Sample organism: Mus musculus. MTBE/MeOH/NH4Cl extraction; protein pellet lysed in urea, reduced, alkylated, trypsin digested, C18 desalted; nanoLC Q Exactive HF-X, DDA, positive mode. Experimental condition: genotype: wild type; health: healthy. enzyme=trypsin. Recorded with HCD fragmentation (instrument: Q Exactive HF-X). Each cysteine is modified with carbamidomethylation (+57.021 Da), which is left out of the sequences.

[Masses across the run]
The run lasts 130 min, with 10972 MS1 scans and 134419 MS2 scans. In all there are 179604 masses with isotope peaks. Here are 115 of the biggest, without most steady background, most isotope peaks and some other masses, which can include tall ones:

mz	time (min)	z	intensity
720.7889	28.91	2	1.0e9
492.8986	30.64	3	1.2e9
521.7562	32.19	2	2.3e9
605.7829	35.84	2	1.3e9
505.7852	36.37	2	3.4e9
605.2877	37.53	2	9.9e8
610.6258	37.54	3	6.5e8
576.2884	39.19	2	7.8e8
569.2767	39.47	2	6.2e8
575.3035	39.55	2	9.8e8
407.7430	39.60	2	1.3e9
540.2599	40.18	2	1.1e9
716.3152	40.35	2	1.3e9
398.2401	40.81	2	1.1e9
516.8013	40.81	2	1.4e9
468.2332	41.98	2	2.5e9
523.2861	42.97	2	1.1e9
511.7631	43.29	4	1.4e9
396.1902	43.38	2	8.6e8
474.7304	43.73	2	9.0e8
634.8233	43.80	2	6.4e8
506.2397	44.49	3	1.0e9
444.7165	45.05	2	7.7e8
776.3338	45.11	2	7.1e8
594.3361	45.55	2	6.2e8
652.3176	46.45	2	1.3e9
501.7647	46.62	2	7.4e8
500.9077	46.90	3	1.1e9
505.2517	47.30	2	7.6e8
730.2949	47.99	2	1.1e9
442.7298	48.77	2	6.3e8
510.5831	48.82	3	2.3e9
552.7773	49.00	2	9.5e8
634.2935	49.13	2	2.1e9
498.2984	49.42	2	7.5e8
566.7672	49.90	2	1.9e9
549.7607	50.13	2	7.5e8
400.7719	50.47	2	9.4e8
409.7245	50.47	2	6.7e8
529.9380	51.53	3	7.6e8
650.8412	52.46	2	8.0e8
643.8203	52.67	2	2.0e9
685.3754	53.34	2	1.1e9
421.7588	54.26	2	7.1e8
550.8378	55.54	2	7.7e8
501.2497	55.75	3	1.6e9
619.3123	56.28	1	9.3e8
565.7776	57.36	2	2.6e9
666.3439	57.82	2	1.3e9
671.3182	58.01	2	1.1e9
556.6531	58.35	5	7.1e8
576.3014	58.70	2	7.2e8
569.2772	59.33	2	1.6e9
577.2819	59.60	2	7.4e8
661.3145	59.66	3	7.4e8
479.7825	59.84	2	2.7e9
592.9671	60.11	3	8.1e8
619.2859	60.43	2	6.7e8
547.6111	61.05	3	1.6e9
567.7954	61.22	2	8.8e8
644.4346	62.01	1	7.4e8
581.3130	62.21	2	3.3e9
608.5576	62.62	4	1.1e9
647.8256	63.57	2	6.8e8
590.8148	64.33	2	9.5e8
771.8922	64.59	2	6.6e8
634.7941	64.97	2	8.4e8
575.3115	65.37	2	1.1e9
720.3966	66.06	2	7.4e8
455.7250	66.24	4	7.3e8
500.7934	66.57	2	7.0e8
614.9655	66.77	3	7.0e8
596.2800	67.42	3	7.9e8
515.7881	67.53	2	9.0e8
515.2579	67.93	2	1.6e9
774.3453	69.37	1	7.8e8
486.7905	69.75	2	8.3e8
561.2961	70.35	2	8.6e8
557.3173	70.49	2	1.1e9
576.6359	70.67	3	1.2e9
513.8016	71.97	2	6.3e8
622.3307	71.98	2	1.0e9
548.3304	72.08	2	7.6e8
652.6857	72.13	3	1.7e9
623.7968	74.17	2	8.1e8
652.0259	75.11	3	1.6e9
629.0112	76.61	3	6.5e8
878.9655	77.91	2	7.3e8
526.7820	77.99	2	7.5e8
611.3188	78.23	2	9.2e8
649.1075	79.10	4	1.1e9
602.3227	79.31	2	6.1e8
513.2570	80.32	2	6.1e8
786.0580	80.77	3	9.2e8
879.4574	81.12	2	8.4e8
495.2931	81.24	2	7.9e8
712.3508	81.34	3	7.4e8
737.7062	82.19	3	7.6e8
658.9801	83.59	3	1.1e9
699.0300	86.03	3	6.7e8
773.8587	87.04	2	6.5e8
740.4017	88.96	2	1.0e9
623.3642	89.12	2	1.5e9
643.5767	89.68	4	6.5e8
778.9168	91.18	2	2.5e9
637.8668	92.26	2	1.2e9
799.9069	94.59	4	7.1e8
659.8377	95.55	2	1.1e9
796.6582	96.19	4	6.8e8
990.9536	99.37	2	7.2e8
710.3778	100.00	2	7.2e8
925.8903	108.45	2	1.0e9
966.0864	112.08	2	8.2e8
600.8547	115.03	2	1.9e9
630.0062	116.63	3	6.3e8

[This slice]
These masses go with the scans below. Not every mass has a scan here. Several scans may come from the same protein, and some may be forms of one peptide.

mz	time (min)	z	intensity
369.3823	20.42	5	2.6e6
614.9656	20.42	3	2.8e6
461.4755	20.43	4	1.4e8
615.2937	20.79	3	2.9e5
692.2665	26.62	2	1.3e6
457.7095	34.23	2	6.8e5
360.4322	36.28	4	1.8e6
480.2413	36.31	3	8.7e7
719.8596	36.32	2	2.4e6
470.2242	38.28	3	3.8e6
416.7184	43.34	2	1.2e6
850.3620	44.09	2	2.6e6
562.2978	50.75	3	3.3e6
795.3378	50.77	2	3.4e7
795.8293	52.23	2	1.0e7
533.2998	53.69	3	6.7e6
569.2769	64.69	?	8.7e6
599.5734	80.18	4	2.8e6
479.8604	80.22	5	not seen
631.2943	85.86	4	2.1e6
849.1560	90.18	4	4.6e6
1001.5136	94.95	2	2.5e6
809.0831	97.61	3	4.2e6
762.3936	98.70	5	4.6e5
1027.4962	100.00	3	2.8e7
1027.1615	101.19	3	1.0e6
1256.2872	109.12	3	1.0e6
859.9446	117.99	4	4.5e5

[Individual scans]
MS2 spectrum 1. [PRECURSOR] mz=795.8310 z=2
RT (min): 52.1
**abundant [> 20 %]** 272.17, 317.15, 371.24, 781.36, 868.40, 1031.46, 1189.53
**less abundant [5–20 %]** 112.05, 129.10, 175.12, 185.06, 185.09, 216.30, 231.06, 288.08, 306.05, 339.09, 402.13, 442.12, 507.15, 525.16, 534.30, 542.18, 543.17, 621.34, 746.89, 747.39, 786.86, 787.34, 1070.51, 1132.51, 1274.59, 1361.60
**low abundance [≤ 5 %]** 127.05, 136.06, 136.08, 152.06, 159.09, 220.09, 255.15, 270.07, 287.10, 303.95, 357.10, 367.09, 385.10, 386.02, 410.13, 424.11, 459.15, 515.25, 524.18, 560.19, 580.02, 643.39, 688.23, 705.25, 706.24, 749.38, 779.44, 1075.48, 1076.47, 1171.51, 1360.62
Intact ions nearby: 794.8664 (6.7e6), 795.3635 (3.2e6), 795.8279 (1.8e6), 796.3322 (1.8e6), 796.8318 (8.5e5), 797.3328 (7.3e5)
Plausible peptides:
* DN(deam)GNGTYSCSYVPR [98%]
Fragment annotation: Imm-Y (136.08), y1 (175.12), b2 (231.06), y2-NH3 (255.15), b3-H2O (270.07), y2 (272.17), N(deam)GN internal (287.10), b3 (288.08), y3 (371.24), b4-NH3 (385.10), b4 (402.13), b5-NH3 (442.12), b5 (459.15), y4 (534.30), b6-H2O (542.18), b6-NH3 (543.17), b6 (560.19), y5 (621.34), b7-H2O (705.25), b7-NH3 (706.24), y6 (781.36), y7 (868.40), y8 (1031.46), y9 (1132.51), y10-H2O (1171.51), y10 (1189.53)

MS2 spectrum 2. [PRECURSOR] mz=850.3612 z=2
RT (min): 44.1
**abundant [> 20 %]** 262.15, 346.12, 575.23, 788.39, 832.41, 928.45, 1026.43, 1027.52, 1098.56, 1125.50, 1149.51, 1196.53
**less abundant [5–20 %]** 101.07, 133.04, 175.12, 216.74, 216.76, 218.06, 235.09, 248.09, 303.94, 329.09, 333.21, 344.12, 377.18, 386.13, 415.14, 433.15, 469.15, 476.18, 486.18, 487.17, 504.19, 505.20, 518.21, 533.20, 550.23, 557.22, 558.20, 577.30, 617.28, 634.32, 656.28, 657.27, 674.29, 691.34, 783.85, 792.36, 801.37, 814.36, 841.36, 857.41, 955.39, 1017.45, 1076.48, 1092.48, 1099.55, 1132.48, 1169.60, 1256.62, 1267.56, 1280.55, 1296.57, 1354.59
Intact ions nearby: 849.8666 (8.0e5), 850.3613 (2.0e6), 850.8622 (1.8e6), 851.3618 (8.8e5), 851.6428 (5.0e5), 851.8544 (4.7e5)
Plausible peptides:
* CGQSAAVAS(ph)PGGSIDSR [99%]
Fragment annotation: Imm-Q (101.07), a1 (133.04), y1 (175.12), b2 (218.06), y2 (262.15), b3-NH3 (329.09), b3 (346.12), y3 (377.18), b4-H2O (415.14), b4 (433.15), b5-H2O (486.18), b5 (504.19), y10-NH3++ (505.20), b6-H2O (557.22), b6-NH3 (558.20), b6 (575.23), y5 (577.30), y6 (634.32), b7-H2O (656.28), b7-NH3 (657.27), b7 (674.29), y7 (691.34), y8 (788.39), p-H3PO4++ (801.37), b9-H3PO4 (814.36), p-H2O++ (841.36), y9-H3PO4 (857.41), y10-H3PO4 (928.45), y9 (955.39), y10 (1026.43), y11-H3PO4 (1027.52), y12-H3PO4 (1098.56), y11 (1125.50), y13-H3PO4 (1169.60), y12 (1196.53), y14-H3PO4 (1256.62), y13 (1267.56), y14 (1354.59)

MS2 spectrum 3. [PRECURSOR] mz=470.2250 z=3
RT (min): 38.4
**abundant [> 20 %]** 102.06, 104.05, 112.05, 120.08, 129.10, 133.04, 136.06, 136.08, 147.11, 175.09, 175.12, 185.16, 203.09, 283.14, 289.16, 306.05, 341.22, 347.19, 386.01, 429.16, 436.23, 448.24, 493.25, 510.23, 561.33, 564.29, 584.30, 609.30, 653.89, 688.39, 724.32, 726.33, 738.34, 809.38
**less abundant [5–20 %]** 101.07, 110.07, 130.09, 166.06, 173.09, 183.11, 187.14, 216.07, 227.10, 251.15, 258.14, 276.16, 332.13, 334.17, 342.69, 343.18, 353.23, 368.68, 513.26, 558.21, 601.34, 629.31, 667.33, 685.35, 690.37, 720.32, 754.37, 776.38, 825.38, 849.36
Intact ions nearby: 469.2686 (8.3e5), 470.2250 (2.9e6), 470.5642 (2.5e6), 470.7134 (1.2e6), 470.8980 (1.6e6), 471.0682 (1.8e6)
Plausible peptides:
* RPVCATCAGFGGR [99%]
Fragment annotation: Imm-F (120.08), Imm-C(cam) (133.04), y1 (175.12), y3 (289.16), b6-H2O++ (334.17), b6++ (343.18), b3 (353.23), y4 (436.23), y5 (493.25), b4 (513.26), y6 (564.29), b5 (584.30), b6-H2O (667.33), b6 (685.35), y7 (724.32), y8 (825.38)
Likely interfering peptide: YKPESDELTAEK, 3+, precursor 470.57. Ions: y1 (147.11), y2 (276.16), y3 (347.19), y4 (448.24), y5 (561.33), y6 (690.37), b6 (720.32), b7 (849.36)

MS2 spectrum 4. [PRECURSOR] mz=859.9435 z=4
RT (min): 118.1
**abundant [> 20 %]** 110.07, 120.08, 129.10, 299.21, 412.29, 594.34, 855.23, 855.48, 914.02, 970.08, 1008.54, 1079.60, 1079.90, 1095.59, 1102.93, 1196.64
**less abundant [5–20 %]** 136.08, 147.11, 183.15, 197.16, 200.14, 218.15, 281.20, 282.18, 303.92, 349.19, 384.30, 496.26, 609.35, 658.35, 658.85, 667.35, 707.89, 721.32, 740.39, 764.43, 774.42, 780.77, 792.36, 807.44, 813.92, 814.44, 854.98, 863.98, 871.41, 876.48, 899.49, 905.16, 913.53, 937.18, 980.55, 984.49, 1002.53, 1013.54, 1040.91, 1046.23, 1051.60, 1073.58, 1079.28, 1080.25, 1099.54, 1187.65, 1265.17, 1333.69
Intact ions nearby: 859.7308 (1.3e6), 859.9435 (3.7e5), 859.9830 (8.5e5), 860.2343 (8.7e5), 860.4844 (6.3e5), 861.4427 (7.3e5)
Plausible peptides:
* CPAQLGMLLDLQAGELVFYEPASGTVLHIHR selected as M+1 [50%]
* CPAQLGMLLDLQ(deam)AGELVFYEPASGTVLHIHR [10%]
The 1 Da shift has two readings: isotope or deamidation.
Fragment annotation for the first candidate: Imm-H (110.07), Imm-F (120.08), Imm-Y (136.08), y11++ (594.34), y12++ (658.85), y13++ (740.39), y14++ (813.92), b8 (871.41), b9 (984.49), y9-NH3 (1002.53), y10-NH3 (1073.58), b10 (1099.54), y11 (1187.65)

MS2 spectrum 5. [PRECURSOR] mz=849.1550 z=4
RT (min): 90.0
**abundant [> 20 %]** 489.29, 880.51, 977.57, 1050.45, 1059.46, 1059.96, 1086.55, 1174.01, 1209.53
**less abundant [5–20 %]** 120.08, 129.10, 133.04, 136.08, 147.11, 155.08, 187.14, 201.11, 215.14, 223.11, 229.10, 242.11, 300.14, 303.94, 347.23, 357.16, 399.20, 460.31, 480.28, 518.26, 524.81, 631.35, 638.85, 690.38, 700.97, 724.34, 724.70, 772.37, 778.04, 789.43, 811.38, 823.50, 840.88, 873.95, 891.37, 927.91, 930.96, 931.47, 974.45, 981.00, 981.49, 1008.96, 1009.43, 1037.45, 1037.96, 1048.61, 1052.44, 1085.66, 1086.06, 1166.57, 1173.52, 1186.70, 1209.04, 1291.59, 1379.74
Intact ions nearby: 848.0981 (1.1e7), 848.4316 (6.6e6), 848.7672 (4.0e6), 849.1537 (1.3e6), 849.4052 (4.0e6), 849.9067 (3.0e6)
Plausible peptides:
* VKMDCQECPEGYRVTYTPMAPGSYLISIK [90%]
Fragment annotation: y1-H2O (129.10), Imm-C(cam) (133.04), Imm-Y (136.08), y1 (147.11), PG internal (155.08), PM-CO internal (201.11), PM internal (229.10), PGS internal (242.11), PMA internal (300.14), y3 (347.23), MAPG internal (357.16), y4 (460.31), y9-H2O++ (480.28), y9++ (489.29), PGSYL internal (518.26), y10++ (524.81), PGSYLI internal (631.35), y12++ (638.85), y7 (823.50), y8 (880.51), b7 (891.37), y9 (977.57), y10 (1048.61), b17-H2O++ (1050.45), b17++ (1059.46), b17++ iso1 (1059.96), b19++ (1173.52), b20++ (1209.04), b20++ iso1 (1209.53)

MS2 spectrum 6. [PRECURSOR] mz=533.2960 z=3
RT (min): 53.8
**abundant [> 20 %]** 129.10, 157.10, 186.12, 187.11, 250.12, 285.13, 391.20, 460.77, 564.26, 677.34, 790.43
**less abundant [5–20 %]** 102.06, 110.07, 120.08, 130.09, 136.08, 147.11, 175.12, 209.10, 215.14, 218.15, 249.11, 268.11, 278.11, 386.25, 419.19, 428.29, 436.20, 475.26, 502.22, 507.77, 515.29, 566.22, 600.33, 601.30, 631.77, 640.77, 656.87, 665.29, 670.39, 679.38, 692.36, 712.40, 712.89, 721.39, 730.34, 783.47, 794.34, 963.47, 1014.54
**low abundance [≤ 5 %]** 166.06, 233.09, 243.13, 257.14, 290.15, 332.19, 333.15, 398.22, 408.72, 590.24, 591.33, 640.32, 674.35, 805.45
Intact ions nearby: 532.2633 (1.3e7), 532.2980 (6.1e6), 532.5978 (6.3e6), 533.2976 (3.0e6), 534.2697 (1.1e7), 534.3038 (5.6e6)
Plausible peptides:
* GVELGKPTHFTVNAK [99%]
Fragment annotation: Imm-E (102.06), Imm-H (110.07), Imm-F (120.08), a2 (129.10), y1-NH3 (130.09), y1 (147.11), b2 (157.10), y2 (218.15), y3 (332.19), y7++ (408.72), y9++ (507.77), y11-H2O++ (591.33), y11++ (600.33), y12++ (656.87), y6 (679.38), y13-NH3++ (712.89), y13++ (721.39), y9 (1014.54)

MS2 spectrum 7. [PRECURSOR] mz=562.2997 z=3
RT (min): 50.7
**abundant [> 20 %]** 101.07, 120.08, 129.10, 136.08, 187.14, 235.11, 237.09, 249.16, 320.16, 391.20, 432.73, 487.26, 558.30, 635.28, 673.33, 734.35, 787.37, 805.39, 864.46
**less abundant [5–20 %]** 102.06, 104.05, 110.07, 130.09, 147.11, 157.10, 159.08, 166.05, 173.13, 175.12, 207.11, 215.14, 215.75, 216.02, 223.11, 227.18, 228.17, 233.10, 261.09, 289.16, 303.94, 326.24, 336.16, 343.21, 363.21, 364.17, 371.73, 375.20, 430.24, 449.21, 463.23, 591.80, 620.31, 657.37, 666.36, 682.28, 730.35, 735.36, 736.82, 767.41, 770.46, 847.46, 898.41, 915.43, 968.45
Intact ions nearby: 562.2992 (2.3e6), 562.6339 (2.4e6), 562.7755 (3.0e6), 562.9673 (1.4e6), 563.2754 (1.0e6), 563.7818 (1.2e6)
Plausible peptides:
* VKAFGPGLQGGN(deam)AGSPAR [99%]
Fragment annotation: Imm-Q (101.07), Imm-F (120.08), y1 (175.12), y4-NH3++ (207.11), b2 (228.17), y3 (343.21), y4 (430.24), y10-H2O++ (449.21), y5 (487.26), y6 (558.30), y13++ (591.80), y14++ (620.31), b7 (657.37), y7 (673.33), y8 (730.35), b8 (770.46), y9 (787.37), y10-NH3 (898.41), y10 (915.43)

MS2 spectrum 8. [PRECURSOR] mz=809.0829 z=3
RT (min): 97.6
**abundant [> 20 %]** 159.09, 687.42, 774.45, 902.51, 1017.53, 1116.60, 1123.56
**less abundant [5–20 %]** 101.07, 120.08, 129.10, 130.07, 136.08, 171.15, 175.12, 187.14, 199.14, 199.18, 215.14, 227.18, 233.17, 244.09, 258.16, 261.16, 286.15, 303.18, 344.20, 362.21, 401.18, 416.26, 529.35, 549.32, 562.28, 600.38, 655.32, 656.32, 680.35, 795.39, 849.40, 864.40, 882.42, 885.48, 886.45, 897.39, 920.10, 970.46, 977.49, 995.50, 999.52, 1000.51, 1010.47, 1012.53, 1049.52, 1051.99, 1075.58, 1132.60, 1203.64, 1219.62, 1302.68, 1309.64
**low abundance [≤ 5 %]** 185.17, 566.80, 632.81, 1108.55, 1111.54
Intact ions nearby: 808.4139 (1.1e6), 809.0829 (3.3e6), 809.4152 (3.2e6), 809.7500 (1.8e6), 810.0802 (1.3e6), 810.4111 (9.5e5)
Plausible peptides:
* ILNAHMDSLQWVDQSSALLQR [99%]
Fragment annotation: Imm-Q (101.07), Imm-W (159.09), y1 (175.12), a2 (199.18), b2 (227.18), DQ internal (244.09), y2-NH3 (286.15), y2 (303.18), WVD internal (401.18), y3 (416.26), y4 (529.35), b10++ (562.28), y5 (600.38), b11++ (655.32), b6 (680.35), y6 (687.42), y7 (774.45), b7 (795.39), b8-H2O (864.40), b8 (882.42), y8-NH3 (885.48), y8 (902.51), b9-H2O (977.49), b9 (995.50), y9-H2O (999.52), y9-NH3 (1000.51), y9 (1017.53), y10 (1116.60), b10 (1123.56), y11 (1302.68), b11 (1309.64)

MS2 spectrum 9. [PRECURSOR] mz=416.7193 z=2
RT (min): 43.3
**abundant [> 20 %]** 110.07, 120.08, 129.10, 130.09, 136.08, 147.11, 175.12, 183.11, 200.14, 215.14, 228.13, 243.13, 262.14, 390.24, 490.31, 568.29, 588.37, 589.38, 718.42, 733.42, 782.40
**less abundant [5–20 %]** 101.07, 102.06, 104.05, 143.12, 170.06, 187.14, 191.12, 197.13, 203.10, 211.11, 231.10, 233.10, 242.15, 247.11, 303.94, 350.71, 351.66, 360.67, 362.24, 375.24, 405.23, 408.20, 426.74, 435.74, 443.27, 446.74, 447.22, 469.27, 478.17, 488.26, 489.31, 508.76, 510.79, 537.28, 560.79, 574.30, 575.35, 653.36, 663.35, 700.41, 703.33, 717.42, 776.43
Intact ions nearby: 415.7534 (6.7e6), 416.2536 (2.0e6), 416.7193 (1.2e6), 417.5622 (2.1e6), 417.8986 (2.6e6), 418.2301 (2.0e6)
Plausible peptides: unknown

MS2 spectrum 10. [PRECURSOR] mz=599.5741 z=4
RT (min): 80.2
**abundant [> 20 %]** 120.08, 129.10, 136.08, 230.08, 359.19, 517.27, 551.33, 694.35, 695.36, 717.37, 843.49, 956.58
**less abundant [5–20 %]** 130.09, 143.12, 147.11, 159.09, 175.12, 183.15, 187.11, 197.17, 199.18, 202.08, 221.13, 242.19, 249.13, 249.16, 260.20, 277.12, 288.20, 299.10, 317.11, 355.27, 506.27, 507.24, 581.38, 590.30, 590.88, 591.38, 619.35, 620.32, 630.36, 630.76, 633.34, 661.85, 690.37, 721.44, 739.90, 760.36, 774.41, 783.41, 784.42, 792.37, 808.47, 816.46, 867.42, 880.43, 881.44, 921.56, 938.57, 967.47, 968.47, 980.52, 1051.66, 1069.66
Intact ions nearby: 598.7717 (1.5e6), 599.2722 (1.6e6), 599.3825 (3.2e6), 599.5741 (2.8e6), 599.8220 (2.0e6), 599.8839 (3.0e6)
Plausible peptides:
* KPVKHTAMVSWGGVSIPNSPFR [90%]
Fragment annotation: Imm-F (120.08), Imm-W (159.09), y1 (175.12), y6++ (359.19), y4 (506.27), y5 (620.32), b11++ (633.34), b12++ (661.85), b13++ (690.37), y6 (717.37), b14++ (739.90), b15-H2O++ (774.41), b15++ (783.41), b19-NH3++ (980.52)

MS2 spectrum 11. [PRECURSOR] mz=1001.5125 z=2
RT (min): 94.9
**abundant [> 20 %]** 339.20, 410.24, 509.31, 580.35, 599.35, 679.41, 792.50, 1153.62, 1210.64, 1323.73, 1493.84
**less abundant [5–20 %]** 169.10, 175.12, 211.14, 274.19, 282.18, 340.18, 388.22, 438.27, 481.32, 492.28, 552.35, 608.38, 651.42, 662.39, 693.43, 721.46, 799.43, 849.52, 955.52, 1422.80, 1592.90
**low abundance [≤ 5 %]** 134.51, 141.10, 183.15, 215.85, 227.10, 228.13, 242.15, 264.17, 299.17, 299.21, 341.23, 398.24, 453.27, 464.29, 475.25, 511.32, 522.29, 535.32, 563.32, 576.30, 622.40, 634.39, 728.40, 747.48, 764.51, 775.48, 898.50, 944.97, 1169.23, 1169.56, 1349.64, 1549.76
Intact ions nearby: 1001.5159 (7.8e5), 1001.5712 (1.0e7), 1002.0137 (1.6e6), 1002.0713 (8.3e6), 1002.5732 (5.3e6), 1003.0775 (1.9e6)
Plausible peptides:
* IPEISIQDMTAQVTSPSGK [90%]
Fragment annotation: a2 (183.15), b2 (211.14), b3 (340.18), y4 (388.22), b4 (453.27), y5 (475.25), b5-H2O (522.29), y6 (576.30), y18++ (944.97), y13 (1349.64), y15 (1549.76)

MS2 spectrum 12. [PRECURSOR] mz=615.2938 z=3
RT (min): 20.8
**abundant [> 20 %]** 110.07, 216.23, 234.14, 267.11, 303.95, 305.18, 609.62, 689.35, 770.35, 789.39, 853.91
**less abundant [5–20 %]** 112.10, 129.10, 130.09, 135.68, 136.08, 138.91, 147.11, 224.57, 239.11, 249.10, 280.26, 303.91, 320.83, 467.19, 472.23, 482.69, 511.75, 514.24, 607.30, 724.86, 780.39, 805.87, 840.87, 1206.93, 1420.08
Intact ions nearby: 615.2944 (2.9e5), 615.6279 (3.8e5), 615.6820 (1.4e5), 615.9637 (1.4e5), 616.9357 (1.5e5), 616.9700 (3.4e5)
Plausible peptides:
* HEEAPGHRPTTNPN(deam)ASK [80%]
* HEEAPGHRPTTN(deam)PNASK [5%]
Too few site-determining ions to place the modification firmly.
Fragment annotation for the first candidate: Imm-H (110.07), y1-H2O (129.10), y1-NH3 (130.09), y1 (147.11), y2 (234.14), a2 (239.11), b2-H2O (249.10), b2 (267.11), y3 (305.18), b4 (467.19), p-NH3+++ (609.62), y13++ (689.35), y14++ (724.86), b14++ (770.35), y15-H2O++ (780.39), y15++ (789.39), b15++ (805.87), b16-NH3++ (840.87), y16++ (853.91)

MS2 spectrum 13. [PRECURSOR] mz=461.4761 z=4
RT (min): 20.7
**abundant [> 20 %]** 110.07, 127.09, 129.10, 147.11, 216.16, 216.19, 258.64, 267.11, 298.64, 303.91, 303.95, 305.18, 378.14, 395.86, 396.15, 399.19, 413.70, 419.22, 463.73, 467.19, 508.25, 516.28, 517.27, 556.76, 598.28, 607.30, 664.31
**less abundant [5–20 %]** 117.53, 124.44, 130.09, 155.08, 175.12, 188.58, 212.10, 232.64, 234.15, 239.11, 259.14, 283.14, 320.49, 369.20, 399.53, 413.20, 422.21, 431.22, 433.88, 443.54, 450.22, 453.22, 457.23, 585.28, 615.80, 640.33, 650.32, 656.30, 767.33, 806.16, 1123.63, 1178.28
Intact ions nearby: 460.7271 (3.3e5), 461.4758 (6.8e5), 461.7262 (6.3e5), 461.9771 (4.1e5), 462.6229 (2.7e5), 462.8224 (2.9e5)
Plausible peptides:
* HEEAPGHRPTTNPNASK [99%]
Fragment annotation: Imm-H (110.07), PG-CO internal (127.09), y1-H2O (129.10), y1-NH3 (130.09), y1 (147.11), PG internal (155.08), NP internal (212.10), y2 (234.15), a2 (239.11), y5++ (258.64), b2 (267.11), PNA internal (283.14), y3 (305.18), b3-H2O (378.14), b3 (396.15), y4 (419.22), p-NH3++++ (457.23), b4 (467.19), y5 (516.28), b10++ (556.76), b11-H2O++ (598.28), b11++ (607.30), y12++ (640.33), b12++ (664.31)

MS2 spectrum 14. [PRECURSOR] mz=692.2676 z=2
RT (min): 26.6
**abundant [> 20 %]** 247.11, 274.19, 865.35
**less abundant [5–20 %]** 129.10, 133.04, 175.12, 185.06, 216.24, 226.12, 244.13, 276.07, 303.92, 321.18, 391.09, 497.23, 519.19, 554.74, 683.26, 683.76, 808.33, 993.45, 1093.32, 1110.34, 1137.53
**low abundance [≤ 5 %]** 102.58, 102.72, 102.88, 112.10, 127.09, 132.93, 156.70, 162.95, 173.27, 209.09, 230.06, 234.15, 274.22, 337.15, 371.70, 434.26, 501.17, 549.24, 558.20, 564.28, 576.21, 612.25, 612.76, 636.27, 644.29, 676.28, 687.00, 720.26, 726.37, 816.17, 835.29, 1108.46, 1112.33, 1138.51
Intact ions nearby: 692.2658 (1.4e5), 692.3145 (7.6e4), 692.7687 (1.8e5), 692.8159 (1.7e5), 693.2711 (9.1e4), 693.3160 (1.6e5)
Plausible peptides:
* CDDKGDGSCDVR [99%]
Fragment annotation: a1 (133.04), y1 (175.12), DK internal (244.13), y2 (274.19), b2 (276.07), b3 (391.09), y9++ (497.23), b4-H2O (501.17), b4 (519.19), y4 (549.24), y10++ (554.74), b5-H2O (558.20), b5 (576.21), y11++ (612.25), y5 (636.27), y6-NH3 (676.28), p-H2O++ (683.26), p-NH3++ (683.76), y7 (808.33), b8 (835.29), y8 (865.35), y9 (993.45), b10-NH3 (1093.32), y10 (1108.46), b10 (1110.34)

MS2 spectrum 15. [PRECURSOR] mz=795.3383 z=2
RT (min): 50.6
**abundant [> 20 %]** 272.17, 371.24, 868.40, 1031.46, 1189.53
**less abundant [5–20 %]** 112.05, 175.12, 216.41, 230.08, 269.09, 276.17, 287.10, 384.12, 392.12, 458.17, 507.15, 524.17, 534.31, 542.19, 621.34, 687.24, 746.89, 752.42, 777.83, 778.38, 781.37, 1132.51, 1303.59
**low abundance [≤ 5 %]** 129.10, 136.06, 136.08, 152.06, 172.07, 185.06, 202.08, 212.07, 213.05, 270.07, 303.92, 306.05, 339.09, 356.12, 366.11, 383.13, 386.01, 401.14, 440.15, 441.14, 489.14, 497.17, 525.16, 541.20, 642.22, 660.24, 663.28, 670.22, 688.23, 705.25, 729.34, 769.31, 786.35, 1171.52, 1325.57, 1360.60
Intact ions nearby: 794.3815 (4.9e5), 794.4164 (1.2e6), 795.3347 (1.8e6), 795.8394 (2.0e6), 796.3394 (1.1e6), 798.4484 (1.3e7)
Compared with scan 1, the neutral mass is about 0.99 Da lighter. The peaks in common include that scan's y3, y4, y5, y6, y7, y8, y9 and y10. Moved by the same mass: that scan's b2 to 230.08, b3 to 287.10, b4 to 401.14, b5 to 458.17.
Plausible peptides:
* DNGNGTYSCSYVPR [99%]
Fragment annotation: Imm-Y (136.08), NG internal (172.07), y1 (175.12), a2 (202.08), b2-H2O (212.07), b2-NH3 (213.05), b2 (230.08), b3-H2O (269.09), b3-NH3 (270.07), y2 (272.17), b3 (287.10), y3 (371.24), b4-H2O (383.13), b4-NH3 (384.12), b4 (401.14), b5-H2O (440.15), b5-NH3 (441.14), b5 (458.17), y4 (534.31), b6-H2O (541.20), b6-NH3 (542.19), y5 (621.34), b7-NH3 (705.25), y6 (781.37), y7 (868.40), y8 (1031.46), y9 (1132.51), y10-H2O (1171.52), y10 (1189.53), y11 (1303.59), y12 (1360.60)

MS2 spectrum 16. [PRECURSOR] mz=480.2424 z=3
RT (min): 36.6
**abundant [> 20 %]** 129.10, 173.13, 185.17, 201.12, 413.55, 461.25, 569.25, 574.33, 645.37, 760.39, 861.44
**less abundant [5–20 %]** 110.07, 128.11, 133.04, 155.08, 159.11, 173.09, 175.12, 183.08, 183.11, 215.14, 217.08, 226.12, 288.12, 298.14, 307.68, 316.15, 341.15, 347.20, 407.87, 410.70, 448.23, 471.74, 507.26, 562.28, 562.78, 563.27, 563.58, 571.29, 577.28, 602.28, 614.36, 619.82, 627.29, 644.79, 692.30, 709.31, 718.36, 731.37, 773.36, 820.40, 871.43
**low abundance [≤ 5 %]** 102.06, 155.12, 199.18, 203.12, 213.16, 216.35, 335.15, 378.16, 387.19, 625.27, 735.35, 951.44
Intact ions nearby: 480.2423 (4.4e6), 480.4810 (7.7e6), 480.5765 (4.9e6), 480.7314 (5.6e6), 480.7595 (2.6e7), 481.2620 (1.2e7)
Plausible peptides:
* EAPQDFHPDRVK [90%]
Fragment annotation: a1 (102.06), Imm-H (110.07), y1-H2O (129.10), a2 (173.09), b2-H2O (183.08), b3 (298.14), y5++ (307.68), y10+++ (413.55), y8++ (507.26), y9-H2O++ (562.28), y9-NH3++ (562.78), y9++ (571.29), y5 (614.36), y10++ (619.82)
Likely interfering peptide: VTDALNATR, 2+, precursor 480.76. Ions: y1 (175.12), b2 (201.12), b3 (316.15), y3 (347.20), b4 (387.19), y4 (461.25), y5 (574.33), y6 (645.37), y7 (760.39), y8 (861.44)

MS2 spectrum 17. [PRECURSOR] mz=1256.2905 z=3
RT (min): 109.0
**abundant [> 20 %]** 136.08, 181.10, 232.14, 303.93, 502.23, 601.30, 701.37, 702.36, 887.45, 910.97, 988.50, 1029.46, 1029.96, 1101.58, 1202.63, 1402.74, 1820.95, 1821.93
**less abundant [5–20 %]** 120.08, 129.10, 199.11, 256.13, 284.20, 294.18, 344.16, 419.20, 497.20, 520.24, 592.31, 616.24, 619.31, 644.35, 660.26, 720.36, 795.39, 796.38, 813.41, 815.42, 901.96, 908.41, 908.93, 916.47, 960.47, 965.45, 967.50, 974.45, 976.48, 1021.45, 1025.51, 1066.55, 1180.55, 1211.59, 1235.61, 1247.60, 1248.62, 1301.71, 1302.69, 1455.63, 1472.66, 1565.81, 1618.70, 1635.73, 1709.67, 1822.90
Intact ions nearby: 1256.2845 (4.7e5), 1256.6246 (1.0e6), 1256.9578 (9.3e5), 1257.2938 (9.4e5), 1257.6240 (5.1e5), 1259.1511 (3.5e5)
Plausible peptides:
* QKDLGDGVYGFEYYPTIPGTYTVTITWGGQNIGR [99%]
Fragment annotation: b2-H2O++ (120.08), Imm-Y (136.08), PT-H2O internal (181.10), PT internal (199.11), y2 (232.14), PGT internal (256.13), PGTY internal (419.20), YGFE internal (497.20), PGTYT internal (520.24), PGTYTV internal (619.31), y6 (644.35), y7 (701.37), b8-H2O (795.39), b8-NH3 (796.38), b8 (813.41), y8 (887.45), y17-H2O++ (901.96), b16-H2O++ (908.41), y17++ (910.97), b17-NH3++ (965.45), y18++ (967.50), b9 (976.48), y9 (988.50), y20++ (1066.55), y10 (1101.58), b11 (1180.55), y11 (1202.63), y12 (1301.71), y13 (1402.74), b13-NH3 (1455.63), b13 (1472.66), y14 (1565.81), b14-NH3 (1618.70), b14 (1635.73), y17 (1820.95)

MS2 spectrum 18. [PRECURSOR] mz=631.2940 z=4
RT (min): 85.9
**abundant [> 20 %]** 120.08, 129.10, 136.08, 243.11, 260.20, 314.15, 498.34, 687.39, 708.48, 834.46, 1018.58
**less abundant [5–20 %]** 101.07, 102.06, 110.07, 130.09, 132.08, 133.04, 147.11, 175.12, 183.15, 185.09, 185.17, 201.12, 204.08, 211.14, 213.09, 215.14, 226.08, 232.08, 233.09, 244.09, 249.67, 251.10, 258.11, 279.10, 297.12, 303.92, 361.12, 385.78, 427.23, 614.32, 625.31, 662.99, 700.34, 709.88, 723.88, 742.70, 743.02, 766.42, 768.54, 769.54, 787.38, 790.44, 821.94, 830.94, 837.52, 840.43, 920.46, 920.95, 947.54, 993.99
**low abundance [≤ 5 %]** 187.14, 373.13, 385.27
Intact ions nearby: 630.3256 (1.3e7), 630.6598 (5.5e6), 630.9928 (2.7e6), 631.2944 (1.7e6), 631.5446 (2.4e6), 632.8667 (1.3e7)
Plausible peptides:
* YDQEFCFSHNGYHEPLPLLR [90%]
Fragment annotation: Imm-Q (101.07), Imm-E (102.06), Imm-H (110.07), Imm-F (120.08), Imm-C(cam) (133.04), Imm-Y (136.08), y1 (175.12), y4++ (249.67), a2 (251.10), b2 (279.10), DQE internal (373.13), y4 (498.34), y16+++ (662.99), y6 (708.48), y7 (837.52), y15++ (920.46), y16++ (993.99)

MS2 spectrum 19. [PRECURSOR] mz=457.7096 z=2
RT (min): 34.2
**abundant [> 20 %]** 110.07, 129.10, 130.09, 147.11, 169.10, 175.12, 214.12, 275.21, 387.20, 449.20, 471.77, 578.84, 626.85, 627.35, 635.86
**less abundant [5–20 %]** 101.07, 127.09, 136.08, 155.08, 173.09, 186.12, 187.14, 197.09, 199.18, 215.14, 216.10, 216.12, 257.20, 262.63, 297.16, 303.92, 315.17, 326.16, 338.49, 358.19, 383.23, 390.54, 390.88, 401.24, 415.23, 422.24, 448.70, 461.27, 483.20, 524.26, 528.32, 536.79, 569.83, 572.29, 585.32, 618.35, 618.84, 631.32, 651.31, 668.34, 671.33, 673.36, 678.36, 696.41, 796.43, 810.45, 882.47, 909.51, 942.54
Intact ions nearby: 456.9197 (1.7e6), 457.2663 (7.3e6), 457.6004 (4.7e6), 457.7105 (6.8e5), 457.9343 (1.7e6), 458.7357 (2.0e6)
Plausible peptides:
* QDFHPDR [55%]
Fragment annotation: a1 (101.07), Imm-H (110.07), y1 (175.12), a2 (216.10), y4++ (262.63), y3 (387.20), p-H2O++ (448.70), p-NH3++ (449.20), y4 (524.26), y5 (671.33)

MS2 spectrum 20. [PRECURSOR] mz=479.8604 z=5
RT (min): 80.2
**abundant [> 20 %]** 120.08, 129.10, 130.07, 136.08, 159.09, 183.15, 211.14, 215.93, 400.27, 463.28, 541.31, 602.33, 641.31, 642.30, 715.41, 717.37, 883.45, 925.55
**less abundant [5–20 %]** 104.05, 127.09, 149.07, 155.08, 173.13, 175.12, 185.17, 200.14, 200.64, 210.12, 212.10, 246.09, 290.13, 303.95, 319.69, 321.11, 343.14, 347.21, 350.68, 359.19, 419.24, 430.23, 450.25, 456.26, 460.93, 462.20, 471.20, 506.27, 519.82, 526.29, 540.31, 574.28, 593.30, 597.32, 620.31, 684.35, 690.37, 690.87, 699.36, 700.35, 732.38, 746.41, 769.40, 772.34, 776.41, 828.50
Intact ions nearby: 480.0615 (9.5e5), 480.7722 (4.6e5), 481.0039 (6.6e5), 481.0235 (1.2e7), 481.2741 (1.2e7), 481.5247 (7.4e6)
The same neutral mass as scan 10, in a different charge state and at about the same time. Shared peaks include that scan's b13++, y1, y4, y5, y6 and y6++.
Plausible peptides:
* KPVKHTAMVSWGGVSIPNSPFR [90%]
Fragment annotation: Imm-M (104.05), Imm-F (120.08), Imm-W (159.09), y1 (175.12), y3++ (210.12), y6-NH3++ (350.68), y6++ (359.19), y3 (419.24), y8-H2O++ (450.25), y4 (506.27), b10++ (540.31), y5 (620.31), b13++ (690.37), b13++ iso1 (690.87), y6-H2O (699.36), y6-NH3 (700.35), y6 (717.37)

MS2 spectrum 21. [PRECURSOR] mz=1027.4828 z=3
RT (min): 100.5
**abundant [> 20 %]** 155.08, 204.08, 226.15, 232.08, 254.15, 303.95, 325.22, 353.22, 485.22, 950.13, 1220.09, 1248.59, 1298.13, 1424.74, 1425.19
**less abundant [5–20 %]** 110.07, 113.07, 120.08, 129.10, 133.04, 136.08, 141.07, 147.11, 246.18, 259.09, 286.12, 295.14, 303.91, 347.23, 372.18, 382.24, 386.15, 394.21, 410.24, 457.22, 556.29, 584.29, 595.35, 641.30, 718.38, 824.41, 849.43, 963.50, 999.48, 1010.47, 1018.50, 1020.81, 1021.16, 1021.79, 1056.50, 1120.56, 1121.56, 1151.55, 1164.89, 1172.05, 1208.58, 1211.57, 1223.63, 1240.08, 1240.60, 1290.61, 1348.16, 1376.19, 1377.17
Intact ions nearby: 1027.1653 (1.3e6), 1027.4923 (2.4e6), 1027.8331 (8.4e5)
Plausible peptides:
* CAPGVVGPTEADIDFDIIRNDNDTFTVK selected as M+1 [90%]
Fragment annotation: Imm-F (120.08), y1-H2O (129.10), a1 (133.04), y1 (147.11), PG internal (155.08), a2 (204.08), b2 (232.08), y2 (246.18), PGV internal (254.15), y3 (347.23), PGVV internal (353.22), b4 (386.15), PGVVG internal (410.24), a5 (457.22), b5 (485.22), a6 (556.29), b6 (584.29), y5 (595.35), b7 (641.30), y12++ (718.38), y7 (824.41), y14++ (849.43), y26+++ (950.13), y16++ (963.50), p-H2O+++ (1021.16), y18++ (1056.50), y21-NH3++ (1211.57), y21++ (1220.09), y22-NH3++ (1240.08), y22++ (1248.59), y23++ (1298.13), y25++ (1376.19)

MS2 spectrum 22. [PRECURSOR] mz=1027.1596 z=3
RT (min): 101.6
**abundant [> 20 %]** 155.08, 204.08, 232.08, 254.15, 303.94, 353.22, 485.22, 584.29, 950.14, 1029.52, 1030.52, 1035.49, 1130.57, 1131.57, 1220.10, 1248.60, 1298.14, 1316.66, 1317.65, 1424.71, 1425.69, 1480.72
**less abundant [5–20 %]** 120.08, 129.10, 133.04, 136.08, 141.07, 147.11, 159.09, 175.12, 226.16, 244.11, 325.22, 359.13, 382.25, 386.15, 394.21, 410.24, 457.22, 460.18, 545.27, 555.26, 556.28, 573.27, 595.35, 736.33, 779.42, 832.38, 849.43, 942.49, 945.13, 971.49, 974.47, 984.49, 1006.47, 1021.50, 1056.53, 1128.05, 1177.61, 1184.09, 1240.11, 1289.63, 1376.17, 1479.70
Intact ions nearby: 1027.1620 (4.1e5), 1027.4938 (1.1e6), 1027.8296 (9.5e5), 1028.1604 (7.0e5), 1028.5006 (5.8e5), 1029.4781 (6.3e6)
Plausible peptides:
* CAPGVVGPTEADIDFDIIRNDNDTFTVK [90%]
Fragment annotation: Imm-F (120.08), y1-H2O (129.10), a1 (133.04), y1 (147.11), a2 (204.08), b2 (232.08), PGV internal (254.15), PGVV internal (353.22), b4 (386.15), PGVVG internal (410.24), a5 (457.22), b5 (485.22), b6 (584.29), y5 (595.35), y14++ (849.43), y26+++ (950.14), p-NH3+++ (1021.50), y9-H2O (1035.49), y18++ (1056.53), y21++ (1220.10), y22-NH3++ (1240.11), y22++ (1248.60), y23-NH3++ (1289.63), y23++ (1298.14), y25++ (1376.17), y26++ (1424.71)

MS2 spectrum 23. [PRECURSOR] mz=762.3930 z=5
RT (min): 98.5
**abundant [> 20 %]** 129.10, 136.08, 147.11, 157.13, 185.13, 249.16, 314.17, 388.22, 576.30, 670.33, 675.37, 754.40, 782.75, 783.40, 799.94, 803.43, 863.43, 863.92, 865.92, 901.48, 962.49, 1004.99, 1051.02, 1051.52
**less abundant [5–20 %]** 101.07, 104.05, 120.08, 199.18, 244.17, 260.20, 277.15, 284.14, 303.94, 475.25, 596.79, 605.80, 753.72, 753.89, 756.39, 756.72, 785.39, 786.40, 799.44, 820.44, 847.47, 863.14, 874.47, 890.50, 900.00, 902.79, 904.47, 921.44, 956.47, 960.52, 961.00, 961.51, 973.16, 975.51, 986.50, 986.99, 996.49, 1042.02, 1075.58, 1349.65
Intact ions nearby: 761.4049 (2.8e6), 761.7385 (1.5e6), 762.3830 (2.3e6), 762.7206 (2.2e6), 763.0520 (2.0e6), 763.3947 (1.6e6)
Compared with scan 11, this peptide measures about 1805.92 Da heavier. The peaks in common include scan 11's y4, y5, y6 and y13.
Plausible peptides:
* RAPSVANIGSHCDLSLKIPEISIQDMTAQVTSPSGK [90%]
Fragment annotation: Imm-Q (101.07), Imm-M (104.05), y1-H2O (129.10), y1 (147.11), y4 (388.22), y5 (475.25), y6 (576.30), y7 (675.37), b21+++ (753.72), b22+++ (782.75), y8-NH3 (786.40), y8 (803.43), b23+++ (820.44), b24+++ (863.14), y9 (874.47), b25+++ (901.48), b18++ (960.52), y10 (975.51), y13 (1349.65)

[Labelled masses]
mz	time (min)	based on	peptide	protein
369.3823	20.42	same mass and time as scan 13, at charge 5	HEEAPGHRPTTNPNASK	Csrp1
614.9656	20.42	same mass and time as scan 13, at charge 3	HEEAPGHRPTTNPNASK	Csrp1
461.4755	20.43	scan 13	HEEAPGHRPTTNPNASK	Csrp1
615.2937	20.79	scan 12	HEEAPGHRPTTNPN(deam)ASK (site uncertain)	Csrp1
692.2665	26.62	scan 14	CDDKGDGSCDVR	Flna (or a close relative)
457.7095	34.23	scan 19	QDFHPDR (uncertain)	Flna, if the peptide is right
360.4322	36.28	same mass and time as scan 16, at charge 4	EAPQDFHPDRVK	Flna
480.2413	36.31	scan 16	EAPQDFHPDRVK	Flna
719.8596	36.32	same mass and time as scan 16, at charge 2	EAPQDFHPDRVK	Flna
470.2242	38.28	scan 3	RPVCATCAGFGGR	Bspry
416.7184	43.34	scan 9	unknown	-
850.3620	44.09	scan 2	CGQSAAVAS(ph)PGGSIDSR	Flna
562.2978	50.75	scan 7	VKAFGPGLQGGN(deam)AGSPAR	Flna
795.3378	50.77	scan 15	DNGNGTYSCSYVPR	Flna
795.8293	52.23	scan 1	DN(deam)GNGTYSCSYVPR	Flna
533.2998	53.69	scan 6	GVELGKPTHFTVNAK	Flna
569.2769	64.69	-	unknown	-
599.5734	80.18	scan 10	KPVKHTAMVSWGGVSIPNSPFR	Flna
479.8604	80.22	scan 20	KPVKHTAMVSWGGVSIPNSPFR	Flna
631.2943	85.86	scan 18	YDQEFCFSHNGYHEPLPLLR	Bspry
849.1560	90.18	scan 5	VKMDCQECPEGYRVTYTPMAPGSYLISIK	Flna
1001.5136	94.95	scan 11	IPEISIQDMTAQVTSPSGK	Flna
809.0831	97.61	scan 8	ILNAHMDSLQWVDQSSALLQR	Nup62
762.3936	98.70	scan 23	RAPSVANIGSHCDLSLKIPEISIQDMTAQVTSPSGK	Flna
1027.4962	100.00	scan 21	CAPGVVGPTEADIDFDIIRNDNDTFTVK selected as M+1	Flna
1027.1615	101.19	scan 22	CAPGVVGPTEADIDFDIIRNDNDTFTVK	Flna
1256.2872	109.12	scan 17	QKDLGDGVYGFEYYPTIPGTYTVTITWGGQNIGR	Flna
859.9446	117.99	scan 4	CPAQLGMLLDLQAGELVFYEPASGTVLHIHR selected as M+1 (uncertain)	Bspry, if the peptide is right

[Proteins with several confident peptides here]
- Scans 1, 2, 5, 6, 7, 10, 11, 14, 15, 16, 17, 20, 21, 22 and 23: 12 peptides of Filamin-A (Flna, Q8BTM8). These scans cover residues 8-24, 530-563, 623-634, 665-676, 725-760, 810-837, 886-900, 1070-1087, 2149-2184 and 2472-2500 of its 2647 residues. 1 of the peptides could also come from a close relative. Scan 19 may belong here too.
- Scans 3 and 18: 2 peptides of B box and SPRY domain-containing protein (Bspry, Q80YW5). These scans cover residues 86-98 and 378-397 of its 473 residues. Scan 4 may belong here too.